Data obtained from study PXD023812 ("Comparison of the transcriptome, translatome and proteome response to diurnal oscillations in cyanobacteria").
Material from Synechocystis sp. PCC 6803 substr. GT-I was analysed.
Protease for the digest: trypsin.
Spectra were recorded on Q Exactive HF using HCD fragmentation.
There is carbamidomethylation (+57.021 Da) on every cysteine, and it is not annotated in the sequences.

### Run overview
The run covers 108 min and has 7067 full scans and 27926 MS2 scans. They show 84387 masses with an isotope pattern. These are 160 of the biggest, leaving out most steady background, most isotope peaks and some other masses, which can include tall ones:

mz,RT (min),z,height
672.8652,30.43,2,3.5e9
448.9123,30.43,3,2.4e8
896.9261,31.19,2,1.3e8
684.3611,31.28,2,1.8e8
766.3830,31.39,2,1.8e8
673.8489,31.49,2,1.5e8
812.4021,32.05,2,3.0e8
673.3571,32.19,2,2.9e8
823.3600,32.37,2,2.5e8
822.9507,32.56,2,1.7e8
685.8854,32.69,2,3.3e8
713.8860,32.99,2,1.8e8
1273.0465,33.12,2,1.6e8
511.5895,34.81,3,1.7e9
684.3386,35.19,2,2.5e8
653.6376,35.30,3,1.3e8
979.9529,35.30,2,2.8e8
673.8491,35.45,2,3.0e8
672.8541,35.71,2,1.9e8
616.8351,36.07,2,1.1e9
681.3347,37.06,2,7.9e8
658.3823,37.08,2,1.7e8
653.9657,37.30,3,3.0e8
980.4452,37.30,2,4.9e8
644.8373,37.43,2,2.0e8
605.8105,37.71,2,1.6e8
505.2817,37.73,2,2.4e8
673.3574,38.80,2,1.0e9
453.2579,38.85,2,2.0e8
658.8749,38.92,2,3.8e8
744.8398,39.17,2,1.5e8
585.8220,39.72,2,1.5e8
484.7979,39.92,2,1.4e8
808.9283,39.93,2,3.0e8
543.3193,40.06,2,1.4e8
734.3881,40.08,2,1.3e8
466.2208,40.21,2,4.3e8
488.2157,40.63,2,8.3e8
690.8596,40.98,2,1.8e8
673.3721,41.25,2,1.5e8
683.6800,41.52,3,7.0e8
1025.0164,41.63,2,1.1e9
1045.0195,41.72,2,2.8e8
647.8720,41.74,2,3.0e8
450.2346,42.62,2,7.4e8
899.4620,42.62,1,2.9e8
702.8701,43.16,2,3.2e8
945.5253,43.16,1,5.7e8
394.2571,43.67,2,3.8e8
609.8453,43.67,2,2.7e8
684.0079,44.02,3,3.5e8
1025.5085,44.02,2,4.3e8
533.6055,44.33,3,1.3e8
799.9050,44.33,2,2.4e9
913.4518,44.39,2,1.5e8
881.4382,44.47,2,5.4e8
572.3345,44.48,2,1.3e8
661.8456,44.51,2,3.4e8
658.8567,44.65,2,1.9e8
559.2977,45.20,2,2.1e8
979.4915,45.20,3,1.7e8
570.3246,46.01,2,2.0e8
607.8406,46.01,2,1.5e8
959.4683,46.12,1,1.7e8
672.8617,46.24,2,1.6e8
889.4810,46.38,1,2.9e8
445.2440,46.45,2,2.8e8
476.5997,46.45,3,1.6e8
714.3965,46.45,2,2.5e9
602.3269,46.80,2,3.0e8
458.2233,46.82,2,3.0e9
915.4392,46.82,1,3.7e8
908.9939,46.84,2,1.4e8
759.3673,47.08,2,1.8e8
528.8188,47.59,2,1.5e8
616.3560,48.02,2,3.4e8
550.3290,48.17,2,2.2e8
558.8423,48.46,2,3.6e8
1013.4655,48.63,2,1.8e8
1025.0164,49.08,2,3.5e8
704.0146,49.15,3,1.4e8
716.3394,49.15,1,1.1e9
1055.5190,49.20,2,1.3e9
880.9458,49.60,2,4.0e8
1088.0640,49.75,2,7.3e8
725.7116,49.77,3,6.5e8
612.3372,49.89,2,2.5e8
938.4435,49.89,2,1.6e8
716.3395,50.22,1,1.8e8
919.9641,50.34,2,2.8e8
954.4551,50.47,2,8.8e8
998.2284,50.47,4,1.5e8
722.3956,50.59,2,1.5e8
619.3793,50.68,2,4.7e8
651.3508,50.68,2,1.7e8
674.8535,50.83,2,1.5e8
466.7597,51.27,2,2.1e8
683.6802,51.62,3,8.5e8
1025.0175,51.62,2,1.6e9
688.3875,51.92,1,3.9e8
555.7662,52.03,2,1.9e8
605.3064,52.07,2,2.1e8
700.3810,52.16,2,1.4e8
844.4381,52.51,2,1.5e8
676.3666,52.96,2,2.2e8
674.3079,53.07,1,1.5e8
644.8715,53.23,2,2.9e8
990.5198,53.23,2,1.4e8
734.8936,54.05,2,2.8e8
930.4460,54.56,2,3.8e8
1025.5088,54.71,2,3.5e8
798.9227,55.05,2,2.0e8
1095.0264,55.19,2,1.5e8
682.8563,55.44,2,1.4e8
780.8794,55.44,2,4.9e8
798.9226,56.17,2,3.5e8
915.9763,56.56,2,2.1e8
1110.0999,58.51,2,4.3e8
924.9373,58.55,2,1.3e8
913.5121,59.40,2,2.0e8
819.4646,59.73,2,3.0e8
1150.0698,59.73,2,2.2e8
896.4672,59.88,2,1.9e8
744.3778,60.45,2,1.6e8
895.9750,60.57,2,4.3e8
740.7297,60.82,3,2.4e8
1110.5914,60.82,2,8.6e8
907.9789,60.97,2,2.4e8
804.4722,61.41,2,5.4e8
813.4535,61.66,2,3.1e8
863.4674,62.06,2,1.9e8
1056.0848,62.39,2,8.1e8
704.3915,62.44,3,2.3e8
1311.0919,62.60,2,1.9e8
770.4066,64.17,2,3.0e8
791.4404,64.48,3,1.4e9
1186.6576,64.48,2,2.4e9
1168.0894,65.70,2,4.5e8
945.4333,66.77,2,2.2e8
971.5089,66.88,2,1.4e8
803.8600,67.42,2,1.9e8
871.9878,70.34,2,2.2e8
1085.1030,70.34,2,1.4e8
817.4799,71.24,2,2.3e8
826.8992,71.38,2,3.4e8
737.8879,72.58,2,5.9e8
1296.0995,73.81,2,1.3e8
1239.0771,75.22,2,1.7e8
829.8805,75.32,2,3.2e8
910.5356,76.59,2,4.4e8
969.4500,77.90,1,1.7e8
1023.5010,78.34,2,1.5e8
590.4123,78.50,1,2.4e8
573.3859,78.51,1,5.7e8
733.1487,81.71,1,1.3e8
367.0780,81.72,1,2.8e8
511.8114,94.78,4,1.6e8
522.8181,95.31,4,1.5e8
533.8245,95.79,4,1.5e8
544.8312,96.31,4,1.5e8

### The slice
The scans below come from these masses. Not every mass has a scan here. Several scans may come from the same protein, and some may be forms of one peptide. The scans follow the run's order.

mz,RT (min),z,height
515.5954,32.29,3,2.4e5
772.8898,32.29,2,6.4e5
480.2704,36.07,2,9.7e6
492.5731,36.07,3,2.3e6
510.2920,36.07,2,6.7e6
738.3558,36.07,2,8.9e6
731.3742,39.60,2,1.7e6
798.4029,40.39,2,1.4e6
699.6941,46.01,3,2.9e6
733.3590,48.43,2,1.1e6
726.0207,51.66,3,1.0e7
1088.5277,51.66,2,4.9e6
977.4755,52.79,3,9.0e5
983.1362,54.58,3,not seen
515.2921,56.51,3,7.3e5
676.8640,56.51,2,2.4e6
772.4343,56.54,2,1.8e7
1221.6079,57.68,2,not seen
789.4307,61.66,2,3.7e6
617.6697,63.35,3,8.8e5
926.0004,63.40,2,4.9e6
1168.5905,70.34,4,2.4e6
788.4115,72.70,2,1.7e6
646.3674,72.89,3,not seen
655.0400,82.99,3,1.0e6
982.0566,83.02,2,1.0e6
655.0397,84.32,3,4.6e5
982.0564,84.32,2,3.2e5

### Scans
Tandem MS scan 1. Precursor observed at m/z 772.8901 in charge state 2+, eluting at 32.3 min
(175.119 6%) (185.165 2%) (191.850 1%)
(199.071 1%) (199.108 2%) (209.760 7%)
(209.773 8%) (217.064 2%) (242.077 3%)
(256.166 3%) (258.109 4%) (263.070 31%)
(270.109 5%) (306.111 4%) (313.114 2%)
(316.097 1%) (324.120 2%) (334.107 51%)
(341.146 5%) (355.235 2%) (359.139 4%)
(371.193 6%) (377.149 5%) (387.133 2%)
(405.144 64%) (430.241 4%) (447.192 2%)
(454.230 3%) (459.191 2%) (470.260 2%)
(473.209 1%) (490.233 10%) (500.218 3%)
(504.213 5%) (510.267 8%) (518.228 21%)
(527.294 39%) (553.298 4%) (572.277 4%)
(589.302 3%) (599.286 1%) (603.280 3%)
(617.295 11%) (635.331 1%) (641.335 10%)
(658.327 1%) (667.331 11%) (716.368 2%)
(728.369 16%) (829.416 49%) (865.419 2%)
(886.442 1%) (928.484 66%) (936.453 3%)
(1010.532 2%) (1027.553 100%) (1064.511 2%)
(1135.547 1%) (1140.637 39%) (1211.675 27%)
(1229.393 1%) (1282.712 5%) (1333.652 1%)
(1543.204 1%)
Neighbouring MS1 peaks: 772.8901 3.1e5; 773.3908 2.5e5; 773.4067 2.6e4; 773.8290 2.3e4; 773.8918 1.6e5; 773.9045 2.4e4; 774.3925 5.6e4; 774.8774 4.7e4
Rank 1: M[+15.9949]DAAIVVTSNPPSAR - 99%
Protein: Bifunctional arginine dihydrolase/ornithine cyclodeaminase ArgZ (argZ, P74535)
Peaks accounted for: y1+ at 175.119, b2-CH4SO+ at 199.071, internal-AAI at 256.166, internal-DAA at 258.109, b2+ at 263.070, b3-CH4SO+ at 270.109, a3+ at 306.111, b3-H2O+ at 316.097, b3+ at 334.107, b4-CH4SO+ at 341.146, internal-AAIV at 355.235, internal-DAAI at 371.193, a4+ at 377.149, b4-H2O+ at 387.133, b4+ at 405.144, y4+ at 430.241, b5-CH4SO+ at 454.230, a5+ at 490.233, b5-H2O+ at 500.218, y5-NH3+ at 510.267, b5+ at 518.228, y5+ at 527.294, b6-CH4SO+ at 553.298, a6+ at 589.302, b6-H2O+ at 599.286, b6+ at 617.295, y6+ at 641.335, b7+ at 716.368, y7+ at 728.369, y8+ at 829.416, b9-H2O+ at 886.442, y9+ at 928.484, y10-NH3+ at 1010.532, y10+ at 1027.553, y11+ at 1140.637, y12+ at 1211.675, y13+ at 1282.712
Likely co-fragmented peptide: VIPTAQATNLTM[+15.9949]NR/2 at m/z 773.41, with y7+ at 865.419, y8+ at 936.453, y9+ at 1064.511, y10+ at 1135.547, y12+ at 1333.652

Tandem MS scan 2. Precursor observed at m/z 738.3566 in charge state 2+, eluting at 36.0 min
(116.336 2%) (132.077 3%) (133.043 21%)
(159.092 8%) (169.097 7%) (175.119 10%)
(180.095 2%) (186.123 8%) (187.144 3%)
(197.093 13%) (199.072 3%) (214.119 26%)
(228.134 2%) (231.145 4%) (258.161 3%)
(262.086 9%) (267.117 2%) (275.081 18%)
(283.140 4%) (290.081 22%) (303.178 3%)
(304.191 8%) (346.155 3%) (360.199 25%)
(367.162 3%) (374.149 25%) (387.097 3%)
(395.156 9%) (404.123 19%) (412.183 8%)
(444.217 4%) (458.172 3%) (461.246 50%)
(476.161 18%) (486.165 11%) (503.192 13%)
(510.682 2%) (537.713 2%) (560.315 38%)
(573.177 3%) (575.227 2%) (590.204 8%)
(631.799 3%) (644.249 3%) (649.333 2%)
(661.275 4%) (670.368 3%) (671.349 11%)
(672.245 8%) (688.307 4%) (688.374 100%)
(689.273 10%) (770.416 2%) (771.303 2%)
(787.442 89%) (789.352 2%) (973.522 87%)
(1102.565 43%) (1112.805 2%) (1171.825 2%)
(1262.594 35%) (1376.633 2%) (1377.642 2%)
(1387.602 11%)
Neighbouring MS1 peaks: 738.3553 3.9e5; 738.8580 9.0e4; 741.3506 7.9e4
Rank 1: VNCEWVQVTGQR - 99%
Protein: Bifunctional arginine dihydrolase/ornithine cyclodeaminase ArgZ (argZ, P74535)
Peaks accounted for: imm. C(cam) at 133.043, imm. W at 159.092, y1+ at 175.119, a2+ at 186.123, b2-NH3+ at 197.093, b2+ at 214.119, internal-VQ at 228.134, internal-CE-CO at 262.086, internal-NC at 275.081, internal-CE at 290.081, y2+ at 303.178, a3+ at 346.155, y3+ at 360.199, b3+ at 374.149, internal-NCE at 404.123, y4-NH3+ at 444.217, y4+ at 461.246, internal-CEW at 476.161, b4-NH3+ at 486.165, b4+ at 503.192, y5+ at 560.315, internal-CEWV at 575.227, internal-NCEW at 590.204, y10++ at 631.799, a5+ at 661.275, y6-H2O+ at 670.368, y6-NH3+ at 671.349, b5-NH3+ at 672.245, y6+ at 688.374, b5+ at 689.273, y7-NH3+ at 770.416, y7+ at 787.442, y8+ at 973.522, y9+ at 1102.565, y10+ at 1262.594, y11+ at 1376.633, y11+ isotope at 1377.642

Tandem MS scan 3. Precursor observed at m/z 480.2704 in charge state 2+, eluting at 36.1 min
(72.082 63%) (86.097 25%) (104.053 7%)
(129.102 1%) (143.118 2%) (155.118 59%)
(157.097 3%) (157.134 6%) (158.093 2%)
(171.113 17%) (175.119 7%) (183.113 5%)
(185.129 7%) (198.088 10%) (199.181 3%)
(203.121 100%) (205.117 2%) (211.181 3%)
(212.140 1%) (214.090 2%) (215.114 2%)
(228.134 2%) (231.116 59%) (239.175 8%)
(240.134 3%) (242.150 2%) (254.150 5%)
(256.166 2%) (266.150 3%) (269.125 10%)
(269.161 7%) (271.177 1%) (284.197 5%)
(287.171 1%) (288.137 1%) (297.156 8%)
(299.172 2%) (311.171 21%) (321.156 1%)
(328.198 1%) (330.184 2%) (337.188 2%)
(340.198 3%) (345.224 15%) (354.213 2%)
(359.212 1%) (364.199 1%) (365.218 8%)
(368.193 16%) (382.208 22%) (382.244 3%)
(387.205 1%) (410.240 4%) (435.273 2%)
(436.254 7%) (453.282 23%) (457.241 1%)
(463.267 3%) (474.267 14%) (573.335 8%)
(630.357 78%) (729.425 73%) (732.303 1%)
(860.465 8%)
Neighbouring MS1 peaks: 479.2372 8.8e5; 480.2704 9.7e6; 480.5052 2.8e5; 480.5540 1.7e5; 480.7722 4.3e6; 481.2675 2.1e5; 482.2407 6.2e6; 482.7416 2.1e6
Rank 1: VMVGVEGIR - 99%
Protein: Bifunctional arginine dihydrolase/ornithine cyclodeaminase ArgZ (argZ, P74535)
Peaks accounted for: imm. V at 72.082, imm. L/I at 86.097, imm. M at 104.053, internal-VG-CO at 129.102, internal-GI-CO at 143.118, internal-VG at 157.097, y1-NH3+ at 158.093, internal-GI at 171.113, y1+ at 175.119, a2+ at 203.121, b2+ at 231.116, internal-VGV at 256.166, y2-NH3+ at 271.177, y5++ at 287.171, internal-MVG at 288.137, y3-NH3+ at 328.198, b3+ at 330.184, y3+ at 345.224, a4+ at 359.212, y7++ at 365.218, b4+ at 387.205, y4-NH3+ at 457.241, y4+ at 474.267, y5+ at 573.335, y6+ at 630.357, y7+ at 729.425, y8+ at 860.465

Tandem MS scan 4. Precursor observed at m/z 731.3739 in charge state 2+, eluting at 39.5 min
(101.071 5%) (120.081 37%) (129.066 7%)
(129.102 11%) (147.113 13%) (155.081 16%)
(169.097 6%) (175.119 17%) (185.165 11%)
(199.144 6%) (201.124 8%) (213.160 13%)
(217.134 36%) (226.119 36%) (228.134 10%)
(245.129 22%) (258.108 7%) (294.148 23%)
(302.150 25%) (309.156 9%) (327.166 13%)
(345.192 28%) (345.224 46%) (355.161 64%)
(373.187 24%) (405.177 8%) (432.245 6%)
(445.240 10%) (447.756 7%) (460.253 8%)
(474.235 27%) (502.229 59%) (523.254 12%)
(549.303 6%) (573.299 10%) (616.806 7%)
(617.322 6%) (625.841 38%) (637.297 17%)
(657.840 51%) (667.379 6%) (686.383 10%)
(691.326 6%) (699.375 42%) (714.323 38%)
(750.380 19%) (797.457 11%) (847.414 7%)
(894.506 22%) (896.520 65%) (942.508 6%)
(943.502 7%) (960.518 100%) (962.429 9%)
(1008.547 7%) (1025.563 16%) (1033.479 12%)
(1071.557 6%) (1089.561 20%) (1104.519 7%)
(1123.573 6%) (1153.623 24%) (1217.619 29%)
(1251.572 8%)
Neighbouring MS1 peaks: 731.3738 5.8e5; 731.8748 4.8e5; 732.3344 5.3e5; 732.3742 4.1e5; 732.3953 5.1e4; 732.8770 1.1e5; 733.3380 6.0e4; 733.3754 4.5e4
Rank 1: FPGAEPILNTQM[+15.9949]K - 99%
Protein: Carbamoyl phosphate synthase large chain (carB, Q55756)
Peaks accounted for: imm. Q at 101.071, imm. F at 120.081, internal-GA at 129.066, y1-H2O+ at 129.102, y1+ at 147.113, internal-PG at 155.081, a2+ at 217.134, internal-PGA at 226.119, internal-LN at 228.134, b2+ at 245.129, internal-GAE at 258.108, y2+ at 294.148, b3+ at 302.150, a4+ at 345.192, internal-PGAE at 355.161, b4+ at 373.187, y3-NH3+ at 405.177, a5+ at 474.235, b5+ at 502.229, y4+ at 523.254, y5-CH4SO+ at 573.299, y12-CH4SO++ at 625.841, y5+ at 637.297, y12++ at 657.840, internal-PILNTQ at 667.379, y6-CH4SO+ at 686.383, precursor-CH4SO++ at 699.375, y6+ at 750.380, y8-CH4SO+ at 896.520, y8-H2O+ at 942.508, y8+ at 960.518, y9-CH4SO+ at 1025.563, y9-H2O+ at 1071.557, y9+ at 1089.561, y11-CH4SO+ at 1153.623, y11+ at 1217.619

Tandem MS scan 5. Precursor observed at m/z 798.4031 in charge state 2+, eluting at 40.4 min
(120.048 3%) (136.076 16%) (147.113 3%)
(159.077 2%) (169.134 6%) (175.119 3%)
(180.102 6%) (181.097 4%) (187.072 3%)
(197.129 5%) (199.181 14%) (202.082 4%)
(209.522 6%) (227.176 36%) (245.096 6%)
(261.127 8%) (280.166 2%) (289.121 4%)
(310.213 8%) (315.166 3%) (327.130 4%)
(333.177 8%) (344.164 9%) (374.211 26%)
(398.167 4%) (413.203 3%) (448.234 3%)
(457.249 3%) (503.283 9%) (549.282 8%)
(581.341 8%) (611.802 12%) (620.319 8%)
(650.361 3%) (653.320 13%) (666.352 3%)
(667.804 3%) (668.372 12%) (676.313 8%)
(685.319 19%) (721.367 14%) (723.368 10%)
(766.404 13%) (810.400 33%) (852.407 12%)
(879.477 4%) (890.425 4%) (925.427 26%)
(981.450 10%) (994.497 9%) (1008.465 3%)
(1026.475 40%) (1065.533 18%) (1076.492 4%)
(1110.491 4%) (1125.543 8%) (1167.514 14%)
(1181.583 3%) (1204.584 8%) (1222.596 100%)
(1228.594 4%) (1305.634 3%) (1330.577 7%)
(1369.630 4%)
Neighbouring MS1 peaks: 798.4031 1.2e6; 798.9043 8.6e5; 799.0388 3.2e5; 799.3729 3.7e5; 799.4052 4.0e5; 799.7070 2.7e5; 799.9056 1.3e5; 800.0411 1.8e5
Rank 1: ILM[+15.9949]PVTN[+0.9840]SGYGIGEK - 99%
Protein: HrEpiB (sll0576, P74729)
Peaks accounted for: imm. Y at 136.076, y1+ at 147.113, internal-GE-CO at 159.077, internal-PV-CO at 169.134, internal-GE at 187.072, internal-PV at 197.129, a2+ at 199.181, b2+ at 227.176, internal-M[+15.9949]P at 245.096, internal-LM[+15.9949] at 261.127, b3-CH4SO+ at 310.213, y3-H2O+ at 315.166, y3+ at 333.177, internal-M[+15.9949]PV at 344.164, b3+ at 374.211, internal-PVTN[+0.9840] at 413.203, internal-LM[+15.9949]PV at 457.249, y5+ at 503.283, y12++ at 611.802, y13-CH4SO++ at 653.320, y6+ at 666.352, y13-H2O++ at 676.313, y13++ at 685.319, y7+ at 723.368, precursor-CH4SO++ at 766.404, y8+ at 810.400, y9+ at 925.427, y10-H2O+ at 1008.465, y10+ at 1026.475, b10-NH3+ at 1076.492, y11+ at 1125.543, y12-H2O+ at 1204.584, y12+ at 1222.596, y13-CH4SO+ at 1305.634, y13+ at 1369.630

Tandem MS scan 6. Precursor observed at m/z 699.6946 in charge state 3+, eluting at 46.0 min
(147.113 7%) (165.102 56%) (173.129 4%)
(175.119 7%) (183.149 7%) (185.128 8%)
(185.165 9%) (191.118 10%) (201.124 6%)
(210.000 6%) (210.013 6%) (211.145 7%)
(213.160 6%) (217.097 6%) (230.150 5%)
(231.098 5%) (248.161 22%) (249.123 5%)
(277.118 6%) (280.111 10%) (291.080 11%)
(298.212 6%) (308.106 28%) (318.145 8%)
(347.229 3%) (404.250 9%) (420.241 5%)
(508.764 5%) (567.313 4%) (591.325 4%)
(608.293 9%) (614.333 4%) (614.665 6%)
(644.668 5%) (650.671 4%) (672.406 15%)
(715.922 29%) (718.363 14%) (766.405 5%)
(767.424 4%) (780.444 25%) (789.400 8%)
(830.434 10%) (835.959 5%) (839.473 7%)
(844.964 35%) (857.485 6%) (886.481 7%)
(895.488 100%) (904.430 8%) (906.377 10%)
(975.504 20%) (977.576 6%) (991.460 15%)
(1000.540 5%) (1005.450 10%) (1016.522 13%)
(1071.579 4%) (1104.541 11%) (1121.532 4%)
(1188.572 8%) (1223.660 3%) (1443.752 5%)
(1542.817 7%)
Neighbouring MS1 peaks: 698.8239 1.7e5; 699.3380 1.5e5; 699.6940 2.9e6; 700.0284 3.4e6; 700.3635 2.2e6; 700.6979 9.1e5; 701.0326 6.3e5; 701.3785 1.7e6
Rank 1: FCTEESPLRPISLYGVTK - 99%
Protein: HrEpiB (sll0576, P74729)
Peaks accounted for: y1+ at 147.113, internal-IS-CO at 173.129, internal-PL-CO at 183.149, internal-IS at 201.124, internal-PL at 211.145, y2-H2O+ at 230.150, internal-TE at 231.098, y2+ at 248.161, a2+ at 280.111, b2+ at 308.106, y3+ at 347.229, y4+ at 404.250, y5+ at 567.313, y17+++ at 650.671, y12++ at 672.406, y13++ at 715.922, y7+ at 767.424, y14++ at 780.444, y15-H2O++ at 835.959, y15++ at 844.964, y16-H2O++ at 886.481, y16++ at 895.488, y17++ at 975.504, y9+ at 977.576

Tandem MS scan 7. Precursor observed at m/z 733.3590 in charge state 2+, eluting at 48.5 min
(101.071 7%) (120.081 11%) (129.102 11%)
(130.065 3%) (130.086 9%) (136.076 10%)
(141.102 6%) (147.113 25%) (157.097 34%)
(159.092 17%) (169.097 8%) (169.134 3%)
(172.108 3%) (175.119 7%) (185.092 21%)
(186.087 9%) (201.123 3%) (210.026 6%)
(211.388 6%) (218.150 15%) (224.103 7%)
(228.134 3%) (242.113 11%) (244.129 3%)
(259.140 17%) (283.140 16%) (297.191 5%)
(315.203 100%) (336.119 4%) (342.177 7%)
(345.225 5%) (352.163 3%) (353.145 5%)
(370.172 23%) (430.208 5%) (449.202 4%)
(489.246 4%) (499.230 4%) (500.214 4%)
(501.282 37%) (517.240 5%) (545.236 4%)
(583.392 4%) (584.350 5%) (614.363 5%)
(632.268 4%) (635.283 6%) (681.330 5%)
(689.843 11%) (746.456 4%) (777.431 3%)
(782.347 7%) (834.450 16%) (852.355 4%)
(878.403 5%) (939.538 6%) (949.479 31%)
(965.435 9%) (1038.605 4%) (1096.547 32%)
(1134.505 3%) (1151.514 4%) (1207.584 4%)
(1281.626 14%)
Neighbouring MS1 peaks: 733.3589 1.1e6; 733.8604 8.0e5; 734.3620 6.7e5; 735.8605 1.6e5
Rank 1: SPGQFN[+0.9840]GYIWPAK - 99%
Protein: Lipoprotein NlpD (nlpD, P74517)
Peaks accounted for: imm. Q at 101.071, imm. F at 120.081, y1-H2O+ at 129.102, y1-NH3+ at 130.086, imm. Y at 136.076, internal-PA-CO at 141.102, y1+ at 147.113, a2+ at 157.097, imm. W at 159.092, internal-PA at 169.097, b2+ at 185.092, internal-GQ at 186.087, y2-NH3+ at 201.123, y2+ at 218.150, b3-H2O+ at 224.103, b3+ at 242.113, internal-PGQ at 283.140, y3-H2O+ at 297.191, y3+ at 315.203, internal-N[+0.9840]GY at 336.119, a4+ at 342.177, b4-H2O+ at 352.163, b4-NH3+ at 353.145, b4+ at 370.172, internal-PGQF at 430.208, internal-N[+0.9840]GYI at 449.202, a5+ at 489.246, b5-H2O+ at 499.230, b5-NH3+ at 500.214, y4+ at 501.282, b5+ at 517.240, internal-PGQFN[+0.9840] at 545.236, y5+ at 614.363, b6+ at 632.268, y12-NH3++ at 681.330, y12++ at 689.843, y6+ at 777.431, y7+ at 834.450, b8+ at 852.355, y8+ at 949.479, b9+ at 965.435, y9+ at 1096.547, b10+ at 1151.514, y10-NH3+ at 1207.584, y11+ at 1281.626

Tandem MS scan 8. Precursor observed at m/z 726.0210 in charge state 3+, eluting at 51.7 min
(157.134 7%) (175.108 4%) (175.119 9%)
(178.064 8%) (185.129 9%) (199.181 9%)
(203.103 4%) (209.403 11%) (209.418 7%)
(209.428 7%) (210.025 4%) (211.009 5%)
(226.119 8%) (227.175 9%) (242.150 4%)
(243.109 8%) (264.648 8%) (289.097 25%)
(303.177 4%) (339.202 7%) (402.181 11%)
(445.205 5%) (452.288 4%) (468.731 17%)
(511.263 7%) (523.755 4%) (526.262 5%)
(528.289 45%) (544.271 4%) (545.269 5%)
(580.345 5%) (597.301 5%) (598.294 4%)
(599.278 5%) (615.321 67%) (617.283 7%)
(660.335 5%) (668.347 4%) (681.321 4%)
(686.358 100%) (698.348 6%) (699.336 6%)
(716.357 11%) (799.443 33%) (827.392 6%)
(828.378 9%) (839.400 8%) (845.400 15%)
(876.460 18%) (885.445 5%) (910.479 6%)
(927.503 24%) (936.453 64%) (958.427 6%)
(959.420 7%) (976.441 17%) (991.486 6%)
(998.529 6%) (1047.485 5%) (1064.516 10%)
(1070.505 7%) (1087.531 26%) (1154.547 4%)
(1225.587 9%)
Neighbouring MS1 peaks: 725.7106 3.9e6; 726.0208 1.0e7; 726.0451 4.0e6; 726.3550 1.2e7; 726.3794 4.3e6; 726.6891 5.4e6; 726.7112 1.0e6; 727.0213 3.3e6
Rank 1: TTNQTAVEMICQLASPQQR - 99%
Protein: HrEpiB (sll0576, P74729)
Peaks accounted for: internal-LA-CO at 157.134, a2+ at 175.108, y1+ at 175.119, internal-LA at 185.129, b2+ at 203.103, internal-PQ at 226.119, internal-QL at 242.150, internal-NQ at 243.109, y4++ at 264.648, internal-CQ at 289.097, y2+ at 303.177, internal-ICQ at 402.181, b4+ at 445.205, y4-NH3+ at 511.263, y4+ at 528.289, y9++ at 544.271, y5-NH3+ at 598.294, b6-H2O+ at 599.278, y5+ at 615.321, b6+ at 617.283, y6-H2O+ at 668.347, y6+ at 686.358, b7-H2O+ at 698.348, b7-NH3+ at 699.336, b7+ at 716.357, y7+ at 799.443, b8-H2O+ at 827.392, b8-NH3+ at 828.378, b8+ at 845.400, y8-NH3+ at 910.479, y8+ at 927.503, b9-H2O+ at 958.427, b9-NH3+ at 959.420, b9+ at 976.441, y9-NH3+ at 1070.505, y9+ at 1087.531
Likely co-fragmented peptide: LLAYDPFISQER/2 at m/z 726.38, with b2+ at 227.175, y7+ at 876.460, y8+ at 991.486, y9+ at 1154.547, y10+ at 1225.587

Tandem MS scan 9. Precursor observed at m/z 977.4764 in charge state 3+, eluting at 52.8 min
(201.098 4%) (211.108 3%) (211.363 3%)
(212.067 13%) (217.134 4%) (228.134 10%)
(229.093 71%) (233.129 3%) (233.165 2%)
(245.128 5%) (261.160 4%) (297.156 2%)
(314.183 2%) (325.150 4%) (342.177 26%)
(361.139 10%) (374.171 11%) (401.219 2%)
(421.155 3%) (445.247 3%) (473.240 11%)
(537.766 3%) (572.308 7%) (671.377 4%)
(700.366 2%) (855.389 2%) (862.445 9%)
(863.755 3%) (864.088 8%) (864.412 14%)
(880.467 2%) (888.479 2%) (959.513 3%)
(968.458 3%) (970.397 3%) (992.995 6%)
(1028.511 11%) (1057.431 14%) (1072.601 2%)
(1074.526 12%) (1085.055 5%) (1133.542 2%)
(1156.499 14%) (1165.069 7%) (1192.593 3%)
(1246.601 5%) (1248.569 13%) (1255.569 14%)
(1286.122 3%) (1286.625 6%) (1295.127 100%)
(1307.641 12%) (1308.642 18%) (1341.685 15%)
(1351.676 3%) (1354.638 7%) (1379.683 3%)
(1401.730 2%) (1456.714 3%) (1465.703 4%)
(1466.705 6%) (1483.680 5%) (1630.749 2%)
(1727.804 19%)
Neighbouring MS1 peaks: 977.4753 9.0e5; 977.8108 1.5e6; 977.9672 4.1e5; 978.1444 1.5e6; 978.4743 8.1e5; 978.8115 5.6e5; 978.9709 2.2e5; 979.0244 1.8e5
Rank 1: NNIPYCLAGSIRDDGPLPDTEMNLVR - 90%
Protein: Bifunctional arginine dihydrolase/ornithine cyclodeaminase ArgZ (argZ, P74535)
Peaks accounted for: a2+ at 201.098, b2-NH3+ at 212.067, b2+ at 229.093, a3+ at 314.183, b3-NH3+ at 325.150, b3+ at 342.177, internal-PYC at 421.155, y9++ at 537.766, y7+ at 862.445, y23+++ at 863.755, y23+++ isotope at 864.088, y18++ at 992.995, y19++ at 1028.511, y9+ at 1074.526, y20++ at 1085.055, y21++ at 1165.069, y22++ at 1246.601, y23-H2O++ at 1286.122, y23-NH3++ at 1286.625, y23++ at 1295.127, y12+ at 1341.685, y24++ at 1351.676, y13+ at 1456.714, precursor++ at 1465.703
Likely co-fragmented peptide: VQPFEVVVSDDSDDLYK/2 at m/z 977.97, with b2+ at 228.134, b6+ at 700.366, y8+ at 970.397, y9+ at 1057.431, y10+ at 1156.499, y11+ at 1255.569, y12+ at 1354.638, y13+ at 1483.680, y14+ at 1630.749, y15+ at 1727.804

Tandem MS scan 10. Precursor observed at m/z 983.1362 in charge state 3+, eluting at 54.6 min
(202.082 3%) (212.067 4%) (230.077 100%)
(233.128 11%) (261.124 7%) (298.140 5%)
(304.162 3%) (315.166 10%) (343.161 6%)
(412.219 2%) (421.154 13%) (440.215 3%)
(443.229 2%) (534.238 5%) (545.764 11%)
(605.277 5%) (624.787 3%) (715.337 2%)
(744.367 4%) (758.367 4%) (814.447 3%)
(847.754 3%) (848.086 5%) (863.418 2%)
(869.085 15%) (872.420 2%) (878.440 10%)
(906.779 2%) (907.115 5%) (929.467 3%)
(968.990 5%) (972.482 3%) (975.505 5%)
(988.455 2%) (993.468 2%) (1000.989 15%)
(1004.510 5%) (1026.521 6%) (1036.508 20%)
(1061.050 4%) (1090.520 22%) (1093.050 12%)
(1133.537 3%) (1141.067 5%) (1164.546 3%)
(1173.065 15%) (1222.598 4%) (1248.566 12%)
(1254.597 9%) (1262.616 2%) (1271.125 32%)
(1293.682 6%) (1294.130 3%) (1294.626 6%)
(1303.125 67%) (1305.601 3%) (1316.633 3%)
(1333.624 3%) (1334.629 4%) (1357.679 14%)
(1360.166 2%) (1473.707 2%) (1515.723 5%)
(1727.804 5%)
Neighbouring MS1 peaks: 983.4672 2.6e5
Rank 1: N[+0.9840]NIPYCLAGSIRDDGPLPDTEM[+15.9949]NLVR - 60%; else NN[+0.9840]IPYCLAGSIRDDGPLPDTEM[+15.9949]NLVR - 40%
The doubt is over which residue is modified.
Protein: Bifunctional arginine dihydrolase/ornithine cyclodeaminase ArgZ (argZ, P74535)
Peaks accounted for, assuming the first: a2+ at 202.082, b2-H2O+ at 212.067, b2+ at 230.077, internal-PY-CO at 233.128, internal-PY at 261.124, a3+ at 315.166, b3+ at 343.161, a4+ at 412.219, internal-PYC at 421.154, b4+ at 440.215, internal-IPYC at 534.238, y9++ at 545.764, internal-PYCLA at 605.277, y7-CH4SO+ at 814.447, y15-H2O++ at 863.418, y23+++ at 869.085, y15++ at 872.420, y7+ at 878.440, y24+++ at 906.779, y24+++ isotope at 907.115, y8-CH4SO+ at 929.467, y18-CH4SO++ at 968.990, y17++ at 972.482, y8+ at 993.468, y18++ at 1000.989, y19-CH4SO++ at 1004.510, y9-CH4SO+ at 1026.521, y19++ at 1036.508, y20-CH4SO++ at 1061.050, y9+ at 1090.520, y20++ at 1093.050, y21-CH4SO++ at 1141.067, y21-NH3++ at 1164.546, y21++ at 1173.065, y22-CH4SO++ at 1222.598, y22++ at 1254.597, y23-CH4SO++ at 1271.125, y12-CH4SO+ at 1293.682, y23-H2O++ at 1294.130, y23-H2O++ isotope at 1294.626, y23++ at 1303.125, y12+ at 1357.679

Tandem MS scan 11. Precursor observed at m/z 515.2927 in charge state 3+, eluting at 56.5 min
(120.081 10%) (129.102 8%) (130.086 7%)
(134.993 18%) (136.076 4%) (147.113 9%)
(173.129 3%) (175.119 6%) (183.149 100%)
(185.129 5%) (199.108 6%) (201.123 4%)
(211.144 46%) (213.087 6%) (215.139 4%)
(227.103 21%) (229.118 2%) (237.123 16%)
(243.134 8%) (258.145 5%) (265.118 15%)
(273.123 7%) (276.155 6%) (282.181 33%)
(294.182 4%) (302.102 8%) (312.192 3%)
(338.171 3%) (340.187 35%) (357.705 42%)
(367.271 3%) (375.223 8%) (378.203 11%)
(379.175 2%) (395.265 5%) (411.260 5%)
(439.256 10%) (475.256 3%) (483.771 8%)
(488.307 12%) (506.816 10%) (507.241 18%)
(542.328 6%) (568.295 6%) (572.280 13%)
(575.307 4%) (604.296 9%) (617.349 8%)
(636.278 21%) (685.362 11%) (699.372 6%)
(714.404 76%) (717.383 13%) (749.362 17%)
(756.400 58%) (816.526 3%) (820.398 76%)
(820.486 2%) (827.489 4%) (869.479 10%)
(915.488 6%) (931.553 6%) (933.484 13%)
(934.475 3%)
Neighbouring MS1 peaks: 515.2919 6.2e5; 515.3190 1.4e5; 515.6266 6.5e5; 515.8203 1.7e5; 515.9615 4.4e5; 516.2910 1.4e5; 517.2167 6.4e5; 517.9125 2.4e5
Rank 1: TYIEPLIPEIVEK - 99%
Protein: Carbamoyl phosphate synthase large chain (carB, Q55756)
Peaks accounted for: y1-H2O+ at 129.102, y1-NH3+ at 130.086, imm. Y at 136.076, y1+ at 147.113, a2+ at 237.123, y2-H2O+ at 258.145, b2+ at 265.118, y2+ at 276.155, internal-IEP at 340.187, y6++ at 357.705, y3+ at 375.223, b3+ at 378.203, internal-PEIV at 439.256, y4+ at 488.307, b4+ at 507.241, internal-PEIVE at 568.295, b5+ at 604.296, y5+ at 617.349, b6-H2O+ at 699.372, y6+ at 714.404, b6+ at 717.383, y7+ at 827.489

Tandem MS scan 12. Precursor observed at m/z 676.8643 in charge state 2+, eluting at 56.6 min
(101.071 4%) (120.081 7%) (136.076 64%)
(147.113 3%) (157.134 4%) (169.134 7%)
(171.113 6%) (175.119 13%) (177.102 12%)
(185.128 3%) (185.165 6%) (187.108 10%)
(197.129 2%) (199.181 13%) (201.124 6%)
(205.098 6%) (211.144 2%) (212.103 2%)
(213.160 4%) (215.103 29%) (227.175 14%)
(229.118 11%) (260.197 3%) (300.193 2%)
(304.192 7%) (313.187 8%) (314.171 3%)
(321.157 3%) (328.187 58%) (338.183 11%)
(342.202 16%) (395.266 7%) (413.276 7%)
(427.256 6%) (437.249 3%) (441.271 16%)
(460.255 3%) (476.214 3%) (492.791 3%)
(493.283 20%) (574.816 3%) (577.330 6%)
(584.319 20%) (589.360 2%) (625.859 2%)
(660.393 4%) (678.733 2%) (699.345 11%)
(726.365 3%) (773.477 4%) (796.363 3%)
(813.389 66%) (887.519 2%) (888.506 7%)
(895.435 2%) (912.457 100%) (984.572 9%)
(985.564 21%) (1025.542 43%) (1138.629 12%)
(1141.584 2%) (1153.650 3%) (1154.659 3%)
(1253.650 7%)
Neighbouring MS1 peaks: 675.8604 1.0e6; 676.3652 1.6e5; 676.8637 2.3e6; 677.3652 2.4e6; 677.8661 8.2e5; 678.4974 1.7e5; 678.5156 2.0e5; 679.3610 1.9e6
Rank 1: VDLLVNDFVYR - 99%
Protein: HrEpiB (sll0576, P74729)
Peaks accounted for: imm. F at 120.081, imm. Y at 136.076, y1+ at 175.119, internal-LV-CO at 185.165, a2+ at 187.108, internal-LL-CO at 199.181, internal-DL-CO at 201.124, internal-LV at 213.160, b2+ at 215.103, internal-LL at 227.175, internal-DL at 229.118, a3+ at 300.193, y2-NH3+ at 321.157, b3+ at 328.187, y2+ at 338.183, internal-DLL at 342.202, a4+ at 413.276, y3+ at 437.249, b4+ at 441.271, internal-VNDF at 476.214, y4+ at 584.319, y5+ at 699.345, y6-NH3+ at 796.363, y6+ at 813.389, y7-NH3+ at 895.435, y7+ at 912.457, y8+ at 1025.542, y9+ at 1138.629, y10+ at 1253.650

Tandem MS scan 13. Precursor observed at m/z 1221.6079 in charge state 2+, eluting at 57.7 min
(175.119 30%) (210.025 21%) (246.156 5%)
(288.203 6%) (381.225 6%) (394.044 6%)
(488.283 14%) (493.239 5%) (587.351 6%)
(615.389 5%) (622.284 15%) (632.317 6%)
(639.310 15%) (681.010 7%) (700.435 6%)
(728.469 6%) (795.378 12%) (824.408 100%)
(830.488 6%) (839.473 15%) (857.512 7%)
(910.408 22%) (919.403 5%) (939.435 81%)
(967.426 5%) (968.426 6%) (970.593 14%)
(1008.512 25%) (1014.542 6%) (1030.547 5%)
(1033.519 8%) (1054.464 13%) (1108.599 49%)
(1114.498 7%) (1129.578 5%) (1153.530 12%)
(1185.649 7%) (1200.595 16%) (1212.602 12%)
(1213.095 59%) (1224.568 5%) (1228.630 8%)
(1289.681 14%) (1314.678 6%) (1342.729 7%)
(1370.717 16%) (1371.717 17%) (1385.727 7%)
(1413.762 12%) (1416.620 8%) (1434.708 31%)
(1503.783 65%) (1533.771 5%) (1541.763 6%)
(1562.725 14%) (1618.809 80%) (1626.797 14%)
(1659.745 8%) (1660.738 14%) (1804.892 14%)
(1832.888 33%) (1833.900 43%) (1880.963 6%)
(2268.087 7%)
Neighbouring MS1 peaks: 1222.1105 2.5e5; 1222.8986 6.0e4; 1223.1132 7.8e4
Rank 1: [-17.0265]-QLREELQQPLAVDDYVNAMAR - 99%
Protein: Orotidine 5'-phosphate decarboxylase (pyrF, P73761)
Peaks accounted for: y1+ at 175.119, y2+ at 246.156, b3+ at 381.225, b4-NH3+ at 493.239, b5-NH3+ at 622.284, b5+ at 639.310, y7+ at 824.408, y8+ at 939.435, b8+ at 1008.512, b18++ at 1033.519, y9+ at 1054.464, y10+ at 1153.530, precursor-H2O++ at 1212.602, precursor-NH3++ at 1213.095, y11+ at 1224.568, b11+ at 1289.681, b12-NH3+ at 1371.717, y13+ at 1434.708, b13+ at 1503.783, b14+ at 1618.809, b20+ at 2268.087

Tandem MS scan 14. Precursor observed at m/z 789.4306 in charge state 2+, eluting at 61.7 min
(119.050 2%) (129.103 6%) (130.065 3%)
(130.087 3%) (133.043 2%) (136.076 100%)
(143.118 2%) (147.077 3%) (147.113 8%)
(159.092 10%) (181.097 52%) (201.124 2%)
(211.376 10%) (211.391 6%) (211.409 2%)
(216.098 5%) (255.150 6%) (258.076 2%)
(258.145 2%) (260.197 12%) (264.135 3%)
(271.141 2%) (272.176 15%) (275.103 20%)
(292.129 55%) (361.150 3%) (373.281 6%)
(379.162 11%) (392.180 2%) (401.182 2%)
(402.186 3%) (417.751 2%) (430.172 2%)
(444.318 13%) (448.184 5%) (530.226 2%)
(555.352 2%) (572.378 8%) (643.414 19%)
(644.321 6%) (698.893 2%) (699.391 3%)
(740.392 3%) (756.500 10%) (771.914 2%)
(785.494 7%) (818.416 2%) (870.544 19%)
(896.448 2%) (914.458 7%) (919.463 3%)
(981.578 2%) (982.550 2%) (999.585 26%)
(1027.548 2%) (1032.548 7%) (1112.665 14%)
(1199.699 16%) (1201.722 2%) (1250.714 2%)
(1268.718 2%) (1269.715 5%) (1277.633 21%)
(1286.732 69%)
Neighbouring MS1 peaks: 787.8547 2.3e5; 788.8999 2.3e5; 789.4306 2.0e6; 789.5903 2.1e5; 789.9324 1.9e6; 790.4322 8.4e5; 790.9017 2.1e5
Rank 1: YQSSLENLAQALLK - 99%
Protein: Slr0654 protein (slr0654, P74566)
Peaks accounted for: y1-H2O+ at 129.103, y1-NH3+ at 130.087, imm. Y at 136.076, y1+ at 147.113, internal-SL at 201.124, internal-QS at 216.098, y2+ at 260.197, a2+ at 264.135, internal-AQA at 271.141, b2-NH3+ at 275.103, b2+ at 292.129, b3-H2O+ at 361.150, y3+ at 373.281, b3+ at 379.162, y4+ at 444.318, b4-H2O+ at 448.184, y5-NH3+ at 555.352, y5+ at 572.378, y6+ at 643.414, y13-H2O++ at 698.893, y13-NH3++ at 699.391, y7+ at 756.500, y8+ at 870.544, y9-H2O+ at 981.578, y9-NH3+ at 982.550, y9+ at 999.585, y10+ at 1112.665, y11+ at 1199.699, y12-H2O+ at 1268.718, y12-NH3+ at 1269.715, y12+ at 1286.732

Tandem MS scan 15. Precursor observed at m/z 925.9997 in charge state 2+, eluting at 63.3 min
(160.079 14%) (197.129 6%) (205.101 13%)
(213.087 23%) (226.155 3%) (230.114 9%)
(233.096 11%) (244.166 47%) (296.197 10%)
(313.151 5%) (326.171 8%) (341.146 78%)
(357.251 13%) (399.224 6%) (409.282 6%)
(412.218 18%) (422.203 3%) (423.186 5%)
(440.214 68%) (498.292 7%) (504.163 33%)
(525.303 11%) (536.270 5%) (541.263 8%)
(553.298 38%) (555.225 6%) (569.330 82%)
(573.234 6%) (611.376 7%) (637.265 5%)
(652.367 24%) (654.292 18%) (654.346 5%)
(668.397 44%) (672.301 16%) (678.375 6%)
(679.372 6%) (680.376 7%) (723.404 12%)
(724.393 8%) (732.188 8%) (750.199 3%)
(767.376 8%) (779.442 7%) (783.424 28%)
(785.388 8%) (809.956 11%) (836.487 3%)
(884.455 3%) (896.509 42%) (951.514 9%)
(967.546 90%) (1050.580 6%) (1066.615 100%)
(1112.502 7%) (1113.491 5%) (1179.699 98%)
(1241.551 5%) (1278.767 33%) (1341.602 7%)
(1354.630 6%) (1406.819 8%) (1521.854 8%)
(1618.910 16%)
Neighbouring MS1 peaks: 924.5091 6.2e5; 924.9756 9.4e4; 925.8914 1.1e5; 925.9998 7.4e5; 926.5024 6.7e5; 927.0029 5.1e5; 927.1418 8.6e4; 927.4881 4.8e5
Rank 1: MTPDQVIVALDVPDLPK - 99%
Protein: Orotidine 5'-phosphate decarboxylase (pyrF, P73761)
Peaks accounted for: internal-VP at 197.129, a2+ at 205.101, internal-PD at 213.087, y2-H2O+ at 226.155, b2+ at 233.096, y2+ at 244.166, internal-PDL at 326.171, internal-PDQ at 341.146, y3+ at 357.251, internal-VALD at 399.224, internal-PDQV at 440.214, y10-NH3++ at 525.303, internal-PDQVI at 553.298, b5-H2O+ at 555.225, y5+ at 569.330, b5+ at 573.234, internal-PDQVIV at 652.367, b6-H2O+ at 654.292, y6+ at 668.397, b6+ at 672.301, b7-H2O+ at 767.376, y7+ at 783.424, b7+ at 785.388, y15++ at 809.956, b8+ at 884.455, y8+ at 896.509, y9+ at 967.546, y10+ at 1066.615, y11+ at 1179.699, y12+ at 1278.767, y13+ at 1406.819, y14+ at 1521.854, y15+ at 1618.910

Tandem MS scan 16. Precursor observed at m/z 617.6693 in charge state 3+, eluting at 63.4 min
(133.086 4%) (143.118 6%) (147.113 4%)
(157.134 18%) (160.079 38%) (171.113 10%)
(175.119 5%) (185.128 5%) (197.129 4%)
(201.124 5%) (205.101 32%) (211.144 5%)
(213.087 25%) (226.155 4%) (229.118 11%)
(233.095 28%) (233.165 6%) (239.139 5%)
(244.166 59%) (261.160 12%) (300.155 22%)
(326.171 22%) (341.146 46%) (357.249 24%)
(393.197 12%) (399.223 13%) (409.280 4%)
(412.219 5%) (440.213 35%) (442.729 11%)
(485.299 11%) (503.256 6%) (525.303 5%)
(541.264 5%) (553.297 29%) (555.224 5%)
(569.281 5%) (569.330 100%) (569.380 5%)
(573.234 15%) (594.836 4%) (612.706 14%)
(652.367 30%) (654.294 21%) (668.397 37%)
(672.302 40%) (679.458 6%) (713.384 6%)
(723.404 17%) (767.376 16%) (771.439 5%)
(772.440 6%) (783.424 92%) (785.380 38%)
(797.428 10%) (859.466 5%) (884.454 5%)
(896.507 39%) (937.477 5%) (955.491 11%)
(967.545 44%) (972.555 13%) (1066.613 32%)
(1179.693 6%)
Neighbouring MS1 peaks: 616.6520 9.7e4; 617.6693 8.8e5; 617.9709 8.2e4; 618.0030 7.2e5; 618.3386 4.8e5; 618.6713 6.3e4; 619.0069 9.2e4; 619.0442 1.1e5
Same neutral mass as scan 15, at another charge and at about the same time. Shared peaks include that scan's y3+, y5+, y6+, y7+, y8+, y9+, y10+ and y11+.
Rank 1: MTPDQVIVALDVPDLPK - 99%
Protein: Orotidine 5'-phosphate decarboxylase (pyrF, P73761)
Peaks accounted for: internal-VA-CO at 143.118, y1+ at 147.113, internal-AL-CO at 157.134, internal-VA at 171.113, internal-AL at 185.128, internal-VP at 197.129, internal-LD-CO at 201.124, a2+ at 205.101, internal-LP at 211.144, internal-PD at 213.087, y2-H2O+ at 226.155, internal-LD at 229.118, b2+ at 233.095, y2+ at 244.166, internal-ALD at 300.155, internal-PDL at 326.171, internal-PDQ at 341.146, y3+ at 357.249, internal-VALD at 399.223, internal-PDQV at 440.213, internal-PDQVI at 553.297, b5-H2O+ at 555.224, y5+ at 569.330, b5+ at 573.234, internal-PDQVIV at 652.367, b6-H2O+ at 654.294, y6+ at 668.397, b6+ at 672.302, b7-H2O+ at 767.376, y7+ at 783.424, b7+ at 785.380, b8+ at 884.454, y8+ at 896.507, b9-H2O+ at 937.477, b9+ at 955.491, y9+ at 967.545, y10+ at 1066.613, y11+ at 1179.693

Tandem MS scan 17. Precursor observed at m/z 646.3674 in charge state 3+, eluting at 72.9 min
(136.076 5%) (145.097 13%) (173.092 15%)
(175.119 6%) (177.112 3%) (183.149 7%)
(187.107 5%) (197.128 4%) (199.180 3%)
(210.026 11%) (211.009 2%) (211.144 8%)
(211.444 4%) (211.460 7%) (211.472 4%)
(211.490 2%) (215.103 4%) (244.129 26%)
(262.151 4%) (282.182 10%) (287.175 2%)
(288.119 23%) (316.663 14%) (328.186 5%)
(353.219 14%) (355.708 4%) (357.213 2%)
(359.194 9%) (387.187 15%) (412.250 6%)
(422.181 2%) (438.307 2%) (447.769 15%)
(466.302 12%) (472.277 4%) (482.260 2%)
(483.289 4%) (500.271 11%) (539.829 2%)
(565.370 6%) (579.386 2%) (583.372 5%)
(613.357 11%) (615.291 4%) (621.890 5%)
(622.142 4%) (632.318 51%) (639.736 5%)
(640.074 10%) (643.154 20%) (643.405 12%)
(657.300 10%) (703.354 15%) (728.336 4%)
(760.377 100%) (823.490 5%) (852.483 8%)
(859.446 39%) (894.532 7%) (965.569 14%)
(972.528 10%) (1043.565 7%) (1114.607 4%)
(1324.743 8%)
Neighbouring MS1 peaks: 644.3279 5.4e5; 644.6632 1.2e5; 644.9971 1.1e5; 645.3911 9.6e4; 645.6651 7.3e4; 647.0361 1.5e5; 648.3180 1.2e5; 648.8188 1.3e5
Rank 1: TADVIIPLAALVGAPLCSR - 99%
Protein: HrEpiB (sll0576, P74729)
Peaks accounted for: a2+ at 145.097, b2+ at 173.092, y1+ at 175.119, internal-IP-CO at 183.149, internal-DV-CO at 187.107, internal-IP at 211.144, internal-DV at 215.103, y2+ at 262.151, internal-PLA at 282.182, b3+ at 288.119, y5++ at 316.663, internal-DVI at 328.186, internal-PLAA at 353.219, a4+ at 359.194, b4+ at 387.187, y3+ at 422.181, internal-PLAAL at 466.302, a5+ at 472.277, b5-H2O+ at 482.260, b5+ at 500.271, internal-PLAALV at 565.370, b6+ at 613.357, y5-NH3+ at 615.291, y5+ at 632.318, y6+ at 703.354, y7+ at 760.377, b8+ at 823.490, y8+ at 859.446, b9+ at 894.532, b10+ at 965.569, y9+ at 972.528, y10+ at 1043.565, y11+ at 1114.607, y13+ at 1324.743

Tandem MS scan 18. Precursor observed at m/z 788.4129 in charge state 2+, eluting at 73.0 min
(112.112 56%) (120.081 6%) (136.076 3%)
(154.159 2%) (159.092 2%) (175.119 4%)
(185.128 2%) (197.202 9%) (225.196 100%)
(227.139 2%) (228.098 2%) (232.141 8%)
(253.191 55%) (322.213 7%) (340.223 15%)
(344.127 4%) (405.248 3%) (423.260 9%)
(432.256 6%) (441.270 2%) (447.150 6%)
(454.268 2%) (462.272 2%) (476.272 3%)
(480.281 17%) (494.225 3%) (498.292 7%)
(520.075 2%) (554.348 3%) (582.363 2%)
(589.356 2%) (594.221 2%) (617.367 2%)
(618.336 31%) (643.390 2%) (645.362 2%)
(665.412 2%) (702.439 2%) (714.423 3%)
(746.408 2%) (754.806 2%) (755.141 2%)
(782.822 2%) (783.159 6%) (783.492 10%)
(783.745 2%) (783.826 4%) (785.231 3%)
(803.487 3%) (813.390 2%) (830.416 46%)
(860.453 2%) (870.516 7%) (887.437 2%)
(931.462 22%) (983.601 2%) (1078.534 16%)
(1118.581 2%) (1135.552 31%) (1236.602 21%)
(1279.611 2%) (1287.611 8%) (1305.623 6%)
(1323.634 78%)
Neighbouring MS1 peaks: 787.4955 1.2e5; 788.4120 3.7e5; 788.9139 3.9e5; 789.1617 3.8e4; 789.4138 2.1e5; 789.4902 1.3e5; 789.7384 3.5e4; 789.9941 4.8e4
Rank 1: [+26.0157]-ILSTGFTPDWSLGR - 80%
Protein: HrEpiB (sll0576, P74729), if the peptide is right
Peaks accounted for: a1+ at 112.112, imm. F at 120.081, imm. W at 159.092, y1+ at 175.119, a2+ at 225.196, y2+ at 232.141, b2+ at 253.191, b3-H2O+ at 322.213, b3+ at 340.223, b4-H2O+ at 423.260, y4+ at 432.256, b4+ at 441.270, b5-H2O+ at 480.281, b5+ at 498.292, a6+ at 617.367, y5+ at 618.336, b6+ at 645.362, b7+ at 746.408, y7-NH3+ at 813.390, y7+ at 830.416, y8+ at 931.462, y9+ at 1078.534, y10+ at 1135.552, y11+ at 1236.602, y12-H2O+ at 1305.623, y12+ at 1323.634

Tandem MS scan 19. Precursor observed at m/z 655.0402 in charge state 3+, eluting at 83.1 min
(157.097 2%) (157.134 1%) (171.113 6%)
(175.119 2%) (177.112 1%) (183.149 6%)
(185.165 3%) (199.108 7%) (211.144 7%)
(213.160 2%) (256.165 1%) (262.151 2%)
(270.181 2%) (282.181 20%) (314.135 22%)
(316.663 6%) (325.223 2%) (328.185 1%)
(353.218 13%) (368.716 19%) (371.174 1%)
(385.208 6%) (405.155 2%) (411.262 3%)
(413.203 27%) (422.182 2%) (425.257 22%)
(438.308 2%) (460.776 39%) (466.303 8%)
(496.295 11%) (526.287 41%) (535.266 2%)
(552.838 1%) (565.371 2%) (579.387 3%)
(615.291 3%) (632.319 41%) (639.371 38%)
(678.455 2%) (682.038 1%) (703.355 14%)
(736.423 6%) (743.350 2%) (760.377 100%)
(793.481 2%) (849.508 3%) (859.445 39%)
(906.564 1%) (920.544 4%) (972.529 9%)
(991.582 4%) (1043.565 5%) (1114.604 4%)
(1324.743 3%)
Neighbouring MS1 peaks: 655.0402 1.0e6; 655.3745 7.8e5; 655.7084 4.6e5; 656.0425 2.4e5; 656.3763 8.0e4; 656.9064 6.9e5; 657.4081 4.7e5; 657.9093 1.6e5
Relative to scan 17, the neutral mass is about 26.02 Da heavier. Recurring here: scan 17's y5++, y6+, y7+, y8+, y9+, y10+, y11+ and y13+. Shifted by that mass: that scan's b2+ to 199.108, b3+ to 314.135, b4+ to 413.203, b5+ to 526.287, b6+ to 639.371.
Rank 1: [+26.0157]-TADVIIPLAALVGAPLCSR - 85%
Protein: HrEpiB (sll0576, P74729)
Peaks accounted for: internal-VG at 157.097, a2+ at 171.113, y1+ at 175.119, internal-IP-CO at 183.149, internal-VI-CO at 185.165, b2+ at 199.108, internal-IP at 211.144, internal-VI at 213.160, internal-LAA at 256.165, y2+ at 262.151, internal-LVG at 270.181, internal-PLA at 282.181, b3+ at 314.135, y5++ at 316.663, internal-DVI at 328.185, internal-PLAA at 353.218, internal-PLC at 371.174, a4+ at 385.208, y3-NH3+ at 405.155, b4+ at 413.203, y3+ at 422.182, internal-PLAAL at 466.303, b5+ at 526.287, y4+ at 535.266, internal-PLAALV at 565.371, y5-NH3+ at 615.291, y5+ at 632.319, b6+ at 639.371, y6+ at 703.355, b7+ at 736.423, y7-NH3+ at 743.350, y7+ at 760.377, b8+ at 849.508, y8+ at 859.445, b9+ at 920.544, y9+ at 972.529, b10+ at 991.582, y10+ at 1043.565, y11+ at 1114.604, y13+ at 1324.743

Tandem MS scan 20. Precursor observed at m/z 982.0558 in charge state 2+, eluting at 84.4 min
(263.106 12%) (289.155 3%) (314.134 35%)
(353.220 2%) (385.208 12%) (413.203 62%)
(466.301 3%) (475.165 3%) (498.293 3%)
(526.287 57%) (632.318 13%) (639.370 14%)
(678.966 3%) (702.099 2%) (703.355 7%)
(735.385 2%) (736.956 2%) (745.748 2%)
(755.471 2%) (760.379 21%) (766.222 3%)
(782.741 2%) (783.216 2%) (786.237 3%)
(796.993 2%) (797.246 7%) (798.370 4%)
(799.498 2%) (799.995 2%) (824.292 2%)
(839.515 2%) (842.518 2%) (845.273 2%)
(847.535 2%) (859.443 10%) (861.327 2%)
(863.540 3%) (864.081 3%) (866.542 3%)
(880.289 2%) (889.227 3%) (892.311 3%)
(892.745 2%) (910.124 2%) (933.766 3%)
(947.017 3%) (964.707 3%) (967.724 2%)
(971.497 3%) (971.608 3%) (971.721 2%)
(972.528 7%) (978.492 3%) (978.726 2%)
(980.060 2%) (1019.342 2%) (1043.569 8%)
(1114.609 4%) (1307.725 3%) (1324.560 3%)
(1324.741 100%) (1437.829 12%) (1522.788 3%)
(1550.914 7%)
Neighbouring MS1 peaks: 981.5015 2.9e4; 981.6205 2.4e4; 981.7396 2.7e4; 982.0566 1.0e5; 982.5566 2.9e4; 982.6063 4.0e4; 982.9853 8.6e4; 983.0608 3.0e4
Same neutral mass as scan 19, in a different charge state. The peaks in common include scan 19's y5+, y6+, y7+, y8+, y9+, y10+, y11+ and y13+.
Rank 1: [+26.0157]-TADVIIPLAALVGAPLCSR - 90%
Protein: HrEpiB (sll0576, P74729)
Peaks accounted for: b3+ at 314.134, internal-PLAA at 353.220, a4+ at 385.208, b4+ at 413.203, internal-PLAAL at 466.301, a5+ at 498.293, b5+ at 526.287, y5+ at 632.318, b6+ at 639.370, y6+ at 703.355, y7+ at 760.379, y8+ at 859.443, y9+ at 972.528, y10+ at 1043.569, y11+ at 1114.609, y13-NH3+ at 1307.725, y13+ at 1324.741, y14+ at 1437.829, y15+ at 1550.914

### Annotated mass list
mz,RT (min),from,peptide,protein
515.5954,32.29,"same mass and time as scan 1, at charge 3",M[+15.9949]DAAIVVTSNPPSAR,argZ
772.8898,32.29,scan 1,M[+15.9949]DAAIVVTSNPPSAR,argZ
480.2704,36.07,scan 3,VMVGVEGIR,argZ
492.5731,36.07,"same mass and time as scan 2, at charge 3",VNCEWVQVTGQR,argZ
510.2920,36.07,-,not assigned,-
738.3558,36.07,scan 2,VNCEWVQVTGQR,argZ
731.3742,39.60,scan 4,FPGAEPILNTQM[+15.9949]K,carB
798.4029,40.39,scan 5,ILM[+15.9949]PVTN[+0.9840]SGYGIGEK,HrEpiB (P74729)
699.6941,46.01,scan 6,FCTEESPLRPISLYGVTK,HrEpiB (P74729)
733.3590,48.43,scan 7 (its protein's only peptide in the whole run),SPGQFN[+0.9840]GYIWPAK,nlpD (rests on one peptide)
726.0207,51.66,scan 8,TTNQTAVEMICQLASPQQR,HrEpiB (P74729)
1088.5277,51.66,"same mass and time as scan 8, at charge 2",TTNQTAVEMICQLASPQQR,HrEpiB (P74729)
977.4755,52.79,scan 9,NNIPYCLAGSIRDDGPLPDTEMNLVR,argZ
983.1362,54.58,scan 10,N[+0.9840]NIPYCLAGSIRDDGPLPDTEM[+15.9949]NLVR (site uncertain),argZ
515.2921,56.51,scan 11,TYIEPLIPEIVEK,carB
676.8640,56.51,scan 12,VDLLVNDFVYR,HrEpiB (P74729)
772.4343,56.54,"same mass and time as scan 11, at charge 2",TYIEPLIPEIVEK,carB
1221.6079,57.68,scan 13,[-17.0265]-QLREELQQPLAVDDYVNAMAR,pyrF
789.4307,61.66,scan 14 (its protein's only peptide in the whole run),YQSSLENLAQALLK,Slr0654 protein (P74566) (rests on one peptide)
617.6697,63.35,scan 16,MTPDQVIVALDVPDLPK,pyrF
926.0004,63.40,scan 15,MTPDQVIVALDVPDLPK,pyrF
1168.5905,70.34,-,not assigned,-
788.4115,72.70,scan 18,[+26.0157]-ILSTGFTPDWSLGR (uncertain),"HrEpiB (P74729), if the peptide is right"
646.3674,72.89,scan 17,TADVIIPLAALVGAPLCSR,HrEpiB (P74729)
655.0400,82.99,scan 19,[+26.0157]-TADVIIPLAALVGAPLCSR,HrEpiB (P74729)
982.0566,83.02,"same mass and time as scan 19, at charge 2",[+26.0157]-TADVIIPLAALVGAPLCSR,HrEpiB (P74729)
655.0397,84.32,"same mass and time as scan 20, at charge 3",[+26.0157]-TADVIIPLAALVGAPLCSR,HrEpiB (P74729)
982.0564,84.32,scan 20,[+26.0157]-TADVIIPLAALVGAPLCSR,HrEpiB (P74729)

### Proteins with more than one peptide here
- Scans 1, 2, 3, 9 and 10: 4 peptides of Bifunctional arginine dihydrolase/ornithine cyclodeaminase ArgZ (argZ, P74535). These scans cover residues 392-418, 431-439 and 591-616 of its 705 residues.
- Scans 4 and 11: 2 peptides of Carbamoyl phosphate synthase large chain (carB, Q55756). These scans cover residues 64-76 and 367-379 of its 1081 residues.
- Scans 5, 6, 8, 12, 17, 19 and 20: 5 peptides of HrEpiB (sll0576, P74729). These scans cover residues 70-88, 95-128, 131-148 and 178-188 of its 312 residues. Scan 18 may belong here too.
- Scans 13, 15 and 16: 2 peptides of Orotidine 5'-phosphate decarboxylase (pyrF, P73761). These scans cover residues 1-17 and 124-144 of its 231 residues.